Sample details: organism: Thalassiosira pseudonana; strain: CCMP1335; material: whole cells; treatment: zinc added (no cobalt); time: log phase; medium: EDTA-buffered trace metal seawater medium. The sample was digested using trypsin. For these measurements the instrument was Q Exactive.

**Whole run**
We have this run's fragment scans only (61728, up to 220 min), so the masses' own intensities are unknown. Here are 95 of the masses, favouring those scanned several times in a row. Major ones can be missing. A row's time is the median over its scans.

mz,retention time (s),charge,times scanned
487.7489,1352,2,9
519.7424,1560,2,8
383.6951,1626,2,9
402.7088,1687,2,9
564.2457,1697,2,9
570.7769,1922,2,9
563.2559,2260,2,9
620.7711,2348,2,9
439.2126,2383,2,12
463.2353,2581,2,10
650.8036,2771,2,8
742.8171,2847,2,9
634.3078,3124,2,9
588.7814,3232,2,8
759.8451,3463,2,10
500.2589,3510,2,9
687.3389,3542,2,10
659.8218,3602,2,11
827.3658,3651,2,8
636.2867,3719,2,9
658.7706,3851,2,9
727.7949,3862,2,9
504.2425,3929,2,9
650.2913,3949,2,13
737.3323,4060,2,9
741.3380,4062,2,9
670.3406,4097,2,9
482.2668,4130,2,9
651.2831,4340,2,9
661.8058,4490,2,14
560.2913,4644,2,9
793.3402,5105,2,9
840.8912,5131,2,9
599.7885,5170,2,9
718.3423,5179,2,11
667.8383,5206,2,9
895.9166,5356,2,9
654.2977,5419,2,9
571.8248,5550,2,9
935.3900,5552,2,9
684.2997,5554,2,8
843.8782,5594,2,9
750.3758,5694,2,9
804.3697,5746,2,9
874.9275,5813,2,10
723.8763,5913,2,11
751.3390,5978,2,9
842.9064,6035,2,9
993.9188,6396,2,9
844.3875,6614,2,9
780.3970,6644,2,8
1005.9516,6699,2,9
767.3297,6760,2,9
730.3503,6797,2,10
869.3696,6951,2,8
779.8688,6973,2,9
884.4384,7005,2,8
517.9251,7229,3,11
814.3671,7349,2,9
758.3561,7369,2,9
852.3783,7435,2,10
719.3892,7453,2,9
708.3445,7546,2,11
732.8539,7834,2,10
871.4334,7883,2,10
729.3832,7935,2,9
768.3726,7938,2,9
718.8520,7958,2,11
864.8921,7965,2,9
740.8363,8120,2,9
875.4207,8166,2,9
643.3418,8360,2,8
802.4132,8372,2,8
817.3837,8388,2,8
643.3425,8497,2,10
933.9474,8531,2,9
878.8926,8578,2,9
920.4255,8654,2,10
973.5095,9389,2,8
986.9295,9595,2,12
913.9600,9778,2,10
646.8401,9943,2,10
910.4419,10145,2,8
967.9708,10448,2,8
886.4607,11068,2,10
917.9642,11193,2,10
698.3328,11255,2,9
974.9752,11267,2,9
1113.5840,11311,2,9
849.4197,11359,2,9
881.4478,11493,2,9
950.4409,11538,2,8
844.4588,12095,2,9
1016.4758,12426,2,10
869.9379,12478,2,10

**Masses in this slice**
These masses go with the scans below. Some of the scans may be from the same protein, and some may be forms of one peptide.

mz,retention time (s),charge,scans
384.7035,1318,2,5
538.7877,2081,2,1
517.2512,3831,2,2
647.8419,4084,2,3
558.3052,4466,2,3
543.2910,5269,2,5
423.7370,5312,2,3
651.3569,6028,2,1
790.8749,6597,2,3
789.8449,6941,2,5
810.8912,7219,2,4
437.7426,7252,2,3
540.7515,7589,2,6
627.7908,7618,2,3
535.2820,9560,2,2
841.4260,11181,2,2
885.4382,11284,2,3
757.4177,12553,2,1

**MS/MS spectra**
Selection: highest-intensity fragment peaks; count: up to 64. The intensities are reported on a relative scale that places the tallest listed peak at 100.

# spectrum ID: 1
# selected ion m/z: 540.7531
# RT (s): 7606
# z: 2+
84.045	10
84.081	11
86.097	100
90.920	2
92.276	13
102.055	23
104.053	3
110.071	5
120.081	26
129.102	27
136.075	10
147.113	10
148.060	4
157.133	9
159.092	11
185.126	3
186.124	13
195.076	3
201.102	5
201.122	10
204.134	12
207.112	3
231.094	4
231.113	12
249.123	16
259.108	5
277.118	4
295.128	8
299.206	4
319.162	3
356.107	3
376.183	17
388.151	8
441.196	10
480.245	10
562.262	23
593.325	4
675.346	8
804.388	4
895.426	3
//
First choice: EFEIWGDGK
Estimated probability: 99%
Source protein: Dual function enzyme: UDP-glucose 4-epimerase (GALE3, B8C6W7, Thalassiosira pseudonana)
Assigned peaks: 84.05: immonium E-H2O, 84.08: immonium K-NH3, 86.10: immonium L/I, 102.06: a1+, 120.08: immonium F, 129.10: y1-H2O+, 147.11: y1+, 159.09: immonium W, 186.12: y2-H2O+, 204.13: y2+, 249.12: a2+, 259.11: b2-H2O+, 277.12: b2+, 319.16: y3+, 376.18: y4+, 388.15: b3-H2O+, 562.26: y5+, 675.35: y6+, 804.39: y7+

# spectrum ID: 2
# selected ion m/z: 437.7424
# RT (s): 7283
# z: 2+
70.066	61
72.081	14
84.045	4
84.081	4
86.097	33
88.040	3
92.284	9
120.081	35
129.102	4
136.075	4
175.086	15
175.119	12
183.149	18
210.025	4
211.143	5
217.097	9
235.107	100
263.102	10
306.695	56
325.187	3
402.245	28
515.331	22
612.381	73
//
First choice: DFPLNIR
Estimated probability: 95%
Source protein: Dual function enzyme: UDP-glucose 4-epimerase (GALE3, B8C6W7, Thalassiosira pseudonana)
Assigned peaks: 70.07: immonium P, 86.10: immonium L/I, 88.04: a1+, 120.08: immonium F, 175.12: y1+, 183.15: int. PL-CO, 211.14: int. PL, 235.11: a2+, 263.10: b2+, 306.70: y5++, 325.19: int. PLN, 402.25: y3+, 515.33: y4+, 612.38: y5+

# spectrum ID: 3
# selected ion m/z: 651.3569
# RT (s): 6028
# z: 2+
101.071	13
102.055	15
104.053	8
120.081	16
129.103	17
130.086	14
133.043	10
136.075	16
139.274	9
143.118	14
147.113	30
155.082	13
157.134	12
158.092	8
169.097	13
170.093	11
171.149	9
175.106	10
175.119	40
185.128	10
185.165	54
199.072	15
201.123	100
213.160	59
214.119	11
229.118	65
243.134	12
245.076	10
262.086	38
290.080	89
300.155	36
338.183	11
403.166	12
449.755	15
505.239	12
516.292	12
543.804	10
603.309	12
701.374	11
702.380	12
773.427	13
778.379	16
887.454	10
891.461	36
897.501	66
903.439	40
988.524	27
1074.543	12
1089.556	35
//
First choice: IVTTNAVADLER
Estimated probability: 99%
Source protein: dolichyl-diphosphooligosaccharide--protein glycotransferase (THAPSDRAFT_4160, B8C135, Thalassiosira pseudonana)
Assigned peaks: 102.06: immonium E, 158.09: y1-NH3+, 175.12: y1+, 185.17: a2+, 213.16: b2+, 300.16: int. ADL, 603.31: y5+, 702.38: y6+, 887.45: y8+, 1089.56: y10+

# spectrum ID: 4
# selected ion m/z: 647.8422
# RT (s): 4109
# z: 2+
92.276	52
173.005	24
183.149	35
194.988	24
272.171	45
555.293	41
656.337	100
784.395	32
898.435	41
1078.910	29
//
First choice: VSPLNGAPSAEPR
Estimated probability: 90%
Source protein: Glutathione reductase (THAPS_41433, B5YNT2, Thalassiosira pseudonana)
Assigned peaks: 272.17: y2+, 656.34: y6+, 784.40: y8+, 898.44: y9+

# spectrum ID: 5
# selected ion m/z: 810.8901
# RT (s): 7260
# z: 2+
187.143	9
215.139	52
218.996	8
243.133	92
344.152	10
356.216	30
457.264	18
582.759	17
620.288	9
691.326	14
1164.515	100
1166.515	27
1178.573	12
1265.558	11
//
First choice: LELTPDNFAAETDGK
Estimated probability: 90%
Source protein: Thioredoxin domain-containing protein (THAPSDRAFT_37338, B8CCS4, Thalassiosira pseudonana)
Assigned peaks: 215.14: a2+, 243.13: b2+, 356.22: b3+, 457.26: b4+, 582.76: y11++, 620.29: y6+, 691.33: y7+, 1164.52: y11+, 1265.56: y12+

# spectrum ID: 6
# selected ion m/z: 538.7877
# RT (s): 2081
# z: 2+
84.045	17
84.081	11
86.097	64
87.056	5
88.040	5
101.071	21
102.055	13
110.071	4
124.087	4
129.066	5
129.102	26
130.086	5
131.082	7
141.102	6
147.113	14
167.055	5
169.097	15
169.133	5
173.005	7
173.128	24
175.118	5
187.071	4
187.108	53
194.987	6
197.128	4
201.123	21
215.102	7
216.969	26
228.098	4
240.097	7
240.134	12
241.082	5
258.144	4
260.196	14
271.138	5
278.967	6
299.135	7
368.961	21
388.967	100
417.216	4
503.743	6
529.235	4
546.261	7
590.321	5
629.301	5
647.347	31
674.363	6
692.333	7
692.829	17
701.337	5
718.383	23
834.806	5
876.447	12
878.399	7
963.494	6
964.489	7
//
First choice: LSGTAGSGATVR
Estimated probability: 95%
Source protein: phosphoglucomutase (alpha-D-glucose-1,6-bisphosphate-dependent) (PGM2, B8C140, Thalassiosira pseudonana)
Assigned peaks: 86.10: immonium L/I, 173.13: a2+, 175.12: y1+, 201.12: b2+, 240.13: b3-H2O+, 258.14: b3+, 590.32: y6+, 647.35: y7+, 718.38: y8+, 876.45: y10+, 963.49: y11+, 964.49: y11+ isotope

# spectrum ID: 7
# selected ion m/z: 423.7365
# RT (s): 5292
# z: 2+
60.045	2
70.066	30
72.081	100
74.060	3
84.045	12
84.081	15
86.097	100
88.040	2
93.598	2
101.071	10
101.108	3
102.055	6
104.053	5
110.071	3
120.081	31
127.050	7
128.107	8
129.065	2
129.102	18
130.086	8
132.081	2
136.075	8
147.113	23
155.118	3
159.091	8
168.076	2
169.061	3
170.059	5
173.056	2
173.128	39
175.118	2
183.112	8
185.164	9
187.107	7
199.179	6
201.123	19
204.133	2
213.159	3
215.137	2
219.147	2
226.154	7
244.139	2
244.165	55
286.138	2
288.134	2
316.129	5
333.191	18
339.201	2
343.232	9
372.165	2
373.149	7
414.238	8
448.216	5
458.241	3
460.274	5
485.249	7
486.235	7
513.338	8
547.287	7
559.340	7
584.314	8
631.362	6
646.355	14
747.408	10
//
First choice: VTVVDWK
Estimated probability: 90%
Source protein: Dual function enzyme: UDP-glucose 4-epimerase (GALE3, B8C6W7, Thalassiosira pseudonana)
Assigned peaks: 72.08: immonium V, 74.06: immonium T, 84.08: immonium K-NH3, 88.04: immonium D, 101.11: immonium K, 129.10: y1-H2O+, 130.09: y1-NH3+, 147.11: y1+, 159.09: immonium W, 173.13: a2+, 183.11: b2-H2O+, 201.12: b2+, 333.19: y2+, 448.22: y3+, 547.29: y4+, 646.36: y5+, 747.41: y6+

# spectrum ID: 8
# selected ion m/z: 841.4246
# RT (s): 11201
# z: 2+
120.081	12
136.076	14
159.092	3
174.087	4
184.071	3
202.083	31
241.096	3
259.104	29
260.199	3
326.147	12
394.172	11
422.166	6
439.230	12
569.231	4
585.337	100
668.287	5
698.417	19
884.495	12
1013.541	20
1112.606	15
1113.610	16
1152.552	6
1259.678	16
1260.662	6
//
First choice: unassigned
A peptide near this m/z would explain some peaks: NSGYFVEWIPNNLK, charge 2, m/z 840.92; its peaks: 202.08: b2+, 259.10: b3+, 260.20: y2+, 422.17: b4+, 569.23: b5+, 585.34: y5+, 698.42: y6+, 884.50: y7+, 1013.54: y8+, 1112.61: y9+, 1259.68: y10+

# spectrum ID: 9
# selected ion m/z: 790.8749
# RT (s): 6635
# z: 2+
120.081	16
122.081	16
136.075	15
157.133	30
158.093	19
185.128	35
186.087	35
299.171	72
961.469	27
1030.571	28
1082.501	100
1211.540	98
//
First choice: IANAESNFESELEK
Estimated probability: 90%
Source protein: Thioredoxin domain-containing protein (THAPSDRAFT_37338, B8CCS4, Thalassiosira pseudonana)
Assigned peaks: 120.08: immonium F, 157.13: a2+, 158.09: int. AN-CO, 185.13: b2+, 186.09: int. AN, 299.17: b3+, 1082.50: y9+, 1211.54: y10+

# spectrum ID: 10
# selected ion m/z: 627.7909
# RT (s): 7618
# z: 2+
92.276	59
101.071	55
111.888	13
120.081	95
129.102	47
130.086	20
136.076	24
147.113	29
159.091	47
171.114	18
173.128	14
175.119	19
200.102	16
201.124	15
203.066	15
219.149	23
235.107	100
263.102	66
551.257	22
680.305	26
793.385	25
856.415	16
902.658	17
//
First choice: DFAQLEDFNR
Estimated probability: 99%
Source protein: dolichyl-diphosphooligosaccharide--protein glycotransferase (THAPSDRAFT_4160, B8C135, Thalassiosira pseudonana)
Assigned peaks: 101.07: immonium Q, 120.08: immonium F, 175.12: y1+, 200.10: int. AQ, 235.11: a2+, 263.10: b2+, 551.26: y4+, 680.31: y5+, 793.39: y6+

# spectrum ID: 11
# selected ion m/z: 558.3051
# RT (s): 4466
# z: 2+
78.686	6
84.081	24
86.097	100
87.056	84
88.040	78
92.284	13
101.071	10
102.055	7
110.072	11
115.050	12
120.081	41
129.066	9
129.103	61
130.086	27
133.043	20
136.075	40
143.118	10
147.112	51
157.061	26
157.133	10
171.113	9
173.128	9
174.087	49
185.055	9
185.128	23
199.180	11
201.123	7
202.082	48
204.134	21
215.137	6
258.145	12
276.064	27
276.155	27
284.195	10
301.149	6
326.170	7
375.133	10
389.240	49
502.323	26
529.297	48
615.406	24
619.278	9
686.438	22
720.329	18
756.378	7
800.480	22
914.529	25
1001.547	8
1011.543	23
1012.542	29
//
First choice: NSNNALILEK
Estimated probability: 99%
Source protein: Dual function enzyme: UDP-glucose 4-epimerase (GALE3, B8C6W7, Thalassiosira pseudonana)
Assigned peaks: 84.08: immonium K-NH3, 86.10: immonium L/I, 87.06: a1+, 102.06: immonium E, 129.10: y1-H2O+, 130.09: y1-NH3+, 147.11: y1+, 157.13: int. AL-CO, 174.09: a2+, 185.06: b2-NH3+, 185.13: int. AL, 202.08: b2+, 258.15: y2-H2O+, 276.16: y2+, 389.24: y3+, 502.32: y4+, 615.41: y5+, 686.44: y6+, 800.48: y7+, 914.53: y8+

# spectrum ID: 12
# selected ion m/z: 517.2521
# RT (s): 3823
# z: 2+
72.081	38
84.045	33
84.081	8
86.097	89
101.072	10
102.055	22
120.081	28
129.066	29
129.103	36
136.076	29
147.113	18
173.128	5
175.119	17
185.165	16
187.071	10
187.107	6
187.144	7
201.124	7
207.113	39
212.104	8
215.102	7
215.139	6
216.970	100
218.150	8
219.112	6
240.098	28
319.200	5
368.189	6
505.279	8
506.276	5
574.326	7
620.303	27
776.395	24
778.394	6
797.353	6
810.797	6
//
First choice: EQGVDWTAK
Estimated probability: 99%
Source protein: ferredoxin--NADP(+) reductase (THAPSDRAFT_34592, B8C4K5, Thalassiosira pseudonana)
Assigned peaks: 72.08: immonium V, 84.05: immonium E-H2O, 84.08: immonium K-NH3, 101.07: immonium Q, 102.06: a1+, 129.10: y1-H2O+, 147.11: y1+, 201.12: y2-NH3+, 218.15: y2+, 240.10: b2-H2O+, 319.20: y3+, 505.28: y4+, 620.30: y5+, 776.40: y7+

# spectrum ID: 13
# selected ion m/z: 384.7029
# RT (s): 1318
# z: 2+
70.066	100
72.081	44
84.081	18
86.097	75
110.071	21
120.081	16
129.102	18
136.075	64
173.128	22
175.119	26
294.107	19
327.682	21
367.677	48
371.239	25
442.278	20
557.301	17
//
First choice: NPDAPVR
Estimated probability: 99%
Source protein: Translation elongation factor-1-alpha (THAPSDRAFT_34303, B8C3A0, Thalassiosira pseudonana)
Assigned peaks: 70.07: immonium P, 72.08: immonium V, 175.12: y1+, 327.68: y6++, 371.24: y3+, 442.28: y4+, 557.30: y5+

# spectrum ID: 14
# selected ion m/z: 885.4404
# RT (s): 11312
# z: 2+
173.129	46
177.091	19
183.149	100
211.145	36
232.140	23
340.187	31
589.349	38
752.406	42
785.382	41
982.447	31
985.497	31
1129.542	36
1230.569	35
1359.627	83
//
First choice: TVPLETFDDYPFLGR
Estimated probability: 99%
Source protein: Translation elongation factor-1-alpha (THAPSDRAFT_34303, B8C3A0, Thalassiosira pseudonana)
Assigned peaks: 173.13: a2+, 183.15: int. PL-CO, 211.15: int. PL, 232.14: y2+, 340.19: int. PLE, 589.35: y5+, 752.41: y6+, 785.38: y13++, 982.45: y8+, 1129.54: y9+, 1230.57: y10+, 1359.63: y11+

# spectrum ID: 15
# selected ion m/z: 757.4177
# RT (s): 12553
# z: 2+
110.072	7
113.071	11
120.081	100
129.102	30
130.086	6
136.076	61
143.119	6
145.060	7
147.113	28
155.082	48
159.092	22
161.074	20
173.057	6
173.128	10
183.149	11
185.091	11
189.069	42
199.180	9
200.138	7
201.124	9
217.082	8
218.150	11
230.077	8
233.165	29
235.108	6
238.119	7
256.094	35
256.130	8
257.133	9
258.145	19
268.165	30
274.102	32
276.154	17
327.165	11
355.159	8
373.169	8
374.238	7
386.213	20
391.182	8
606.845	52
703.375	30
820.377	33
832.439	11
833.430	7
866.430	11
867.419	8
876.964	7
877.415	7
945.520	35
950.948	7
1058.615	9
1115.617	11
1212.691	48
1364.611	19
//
First choice: GMLPGILESLEGVAK
Estimated probability: 99%
Source protein: ferredoxin--NADP(+) reductase (THAPSDRAFT_34592, B8C4K5, Thalassiosira pseudonana)
Assigned peaks: 129.10: y1-H2O+, 130.09: y1-NH3+, 147.11: y1+, 161.07: a2+, 189.07: b2+, 200.14: y2-H2O+, 201.12: y2-NH3+, 218.15: y2+, 268.17: int. LPG, 374.24: y4+, 606.85: y12++, 832.44: y8+, 945.52: y9+, 1058.62: y10+, 1115.62: y11+, 1212.69: y12+

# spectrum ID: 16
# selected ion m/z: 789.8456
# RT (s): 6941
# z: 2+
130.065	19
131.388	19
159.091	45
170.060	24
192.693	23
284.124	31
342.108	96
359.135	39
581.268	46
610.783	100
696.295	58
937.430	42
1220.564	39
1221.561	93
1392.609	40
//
First choice: WGDPADLQDYEGGR
Estimated probability: 90%
Source protein: Thioredoxin domain-containing protein (THAPSDRAFT_37338, B8CCS4, Thalassiosira pseudonana)
Assigned peaks: 159.09: immonium W, 284.12: int. DPA, 359.14: b3+, 581.27: y5+, 610.78: y11++, 696.30: y6+, 937.43: y8+, 1220.56: y11+, 1392.61: y13+

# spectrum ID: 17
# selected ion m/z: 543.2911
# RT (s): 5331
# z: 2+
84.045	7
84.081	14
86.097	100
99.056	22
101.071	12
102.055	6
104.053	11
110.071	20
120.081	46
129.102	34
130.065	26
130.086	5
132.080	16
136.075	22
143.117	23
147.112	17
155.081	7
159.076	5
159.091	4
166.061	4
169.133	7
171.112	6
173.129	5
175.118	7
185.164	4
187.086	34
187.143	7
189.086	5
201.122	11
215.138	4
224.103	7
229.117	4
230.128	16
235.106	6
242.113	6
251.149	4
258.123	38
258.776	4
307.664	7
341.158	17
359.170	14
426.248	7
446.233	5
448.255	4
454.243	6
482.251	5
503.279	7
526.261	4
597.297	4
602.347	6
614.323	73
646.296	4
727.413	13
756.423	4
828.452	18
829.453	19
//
First choice: AWTLPAGNGAK
Estimated probability: 99%
Source protein: Dual function enzyme: UDP-glucose 4-epimerase (GALE3, B8C6W7, Thalassiosira pseudonana)
Assigned peaks: 84.08: immonium K-NH3, 86.10: immonium L/I, 129.10: y1-H2O+, 130.09: y1-NH3+, 147.11: y1+, 159.09: immonium W, 187.14: int. TL-CO, 201.12: y2-NH3+, 215.14: int. TL, 230.13: a2+, 258.12: b2+, 307.66: y7++, 341.16: b3-H2O+, 359.17: b3+, 446.23: y5+, 454.24: b4-H2O+, 597.30: y7-NH3+, 614.32: y7+, 727.41: y8+, 828.45: y9+, 829.45: y9+ isotope

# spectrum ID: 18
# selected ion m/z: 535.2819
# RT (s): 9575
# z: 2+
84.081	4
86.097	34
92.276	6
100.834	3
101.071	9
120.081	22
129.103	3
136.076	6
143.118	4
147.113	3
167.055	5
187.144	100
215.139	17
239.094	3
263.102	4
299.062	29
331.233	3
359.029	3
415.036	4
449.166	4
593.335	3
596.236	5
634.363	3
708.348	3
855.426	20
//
First choice: TIFDFDAIK
Estimated probability: 99%
Source protein: phosphoglucomutase (alpha-D-glucose-1,6-bisphosphate-dependent) (PGM2, B8C140, Thalassiosira pseudonana)
Assigned peaks: 84.08: immonium K-NH3, 86.10: immonium L/I, 120.08: immonium F, 129.10: y1-H2O+, 147.11: y1+, 187.14: a2+, 215.14: b2+, 263.10: int. FD, 331.23: y3+, 449.17: int. DFDA, 593.34: y5+, 708.35: y6+, 855.43: y7+

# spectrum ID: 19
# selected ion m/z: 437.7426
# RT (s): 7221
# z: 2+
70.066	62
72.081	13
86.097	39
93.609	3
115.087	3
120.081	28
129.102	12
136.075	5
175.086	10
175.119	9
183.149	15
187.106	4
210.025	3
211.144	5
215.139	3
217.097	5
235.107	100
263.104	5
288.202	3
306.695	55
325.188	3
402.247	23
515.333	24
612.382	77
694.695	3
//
The same precursor as scan 2. Shared peaks include that scan's b2+, y1+, y3+, y4+, y5+ and y5++.
First choice: DFPLNIR
Estimated probability: 99%
Source protein: Dual function enzyme: UDP-glucose 4-epimerase (GALE3, B8C6W7, Thalassiosira pseudonana)
Assigned peaks: 70.07: immonium P, 86.10: immonium L/I, 120.08: immonium F, 175.12: y1+, 183.15: int. PL-CO, 211.14: int. PL, 235.11: a2+, 263.10: b2+, 288.20: y2+, 306.70: y5++, 325.19: int. PLN, 402.25: y3+, 515.33: y4+, 612.38: y5+

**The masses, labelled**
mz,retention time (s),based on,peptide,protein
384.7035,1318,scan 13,NPDAPVR,Translation elongation factor-1-alpha (B8C3A0)
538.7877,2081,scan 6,LSGTAGSGATVR,PGM2
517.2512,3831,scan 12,EQGVDWTAK,ferredoxin--NADP(+) reductase (B8C4K5)
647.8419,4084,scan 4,VSPLNGAPSAEPR,Glutathione reductase (B5YNT2)
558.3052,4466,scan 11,NSNNALILEK,GALE3
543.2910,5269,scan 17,AWTLPAGNGAK,GALE3
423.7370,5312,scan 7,VTVVDWK,GALE3
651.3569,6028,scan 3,IVTTNAVADLER,dolichyl-diphosphooligosaccharide--protein glycotransferase (B8C135)
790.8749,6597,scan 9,IANAESNFESELEK,Thioredoxin domain-containing protein (B8CCS4)
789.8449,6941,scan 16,WGDPADLQDYEGGR,Thioredoxin domain-containing protein (B8CCS4)
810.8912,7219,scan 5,LELTPDNFAAETDGK,Thioredoxin domain-containing protein (B8CCS4)
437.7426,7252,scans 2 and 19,DFPLNIR,GALE3
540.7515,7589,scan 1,EFEIWGDGK,GALE3
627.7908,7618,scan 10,DFAQLEDFNR,dolichyl-diphosphooligosaccharide--protein glycotransferase (B8C135)
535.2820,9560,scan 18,TIFDFDAIK,PGM2
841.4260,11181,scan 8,unknown,-
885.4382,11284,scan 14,TVPLETFDDYPFLGR,Translation elongation factor-1-alpha (B8C3A0)
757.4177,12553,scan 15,GMLPGILESLEGVAK,ferredoxin--NADP(+) reductase (B8C4K5)

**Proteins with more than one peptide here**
- Scans 1, 2, 7, 11, 17 and 19: 5 peptides of Dual function enzyme: UDP-glucose 4-epimerase (GALE3, B8C6W7, Thalassiosira pseudonana). These scans cover residues 6-16, 41-47, 178-184, 219-227 and 295-304 of its 363 residues.
- Scans 3 and 10: 2 peptides of dolichyl-diphosphooligosaccharide--protein glycotransferase (THAPSDRAFT_4160, B8C135, Thalassiosira pseudonana). These scans cover residues 805-814 and 881-892 of its 951 residues.
- Scans 5, 9 and 16: 3 peptides of Thioredoxin domain-containing protein (THAPSDRAFT_37338, B8CCS4, Thalassiosira pseudonana). These scans cover residues 17-31, 93-106 and 161-174 of its 217 residues.
- Scans 6 and 18: 2 peptides of phosphoglucomutase (alpha-D-glucose-1,6-bisphosphate-dependent) (PGM2, B8C140, Thalassiosira pseudonana). These scans cover residues 179-187 and 501-512 of its 557 residues.
- Scans 12 and 15: 2 peptides of ferredoxin--NADP(+) reductase (THAPSDRAFT_34592, B8C4K5, Thalassiosira pseudonana). These scans cover residues 256-279 of its 294 residues.
- Scans 13 and 14: 2 peptides of Translation elongation factor-1-alpha (THAPSDRAFT_34303, B8C3A0, Thalassiosira pseudonana). These scans cover residues 267-273 and 432-446 of its 470 residues.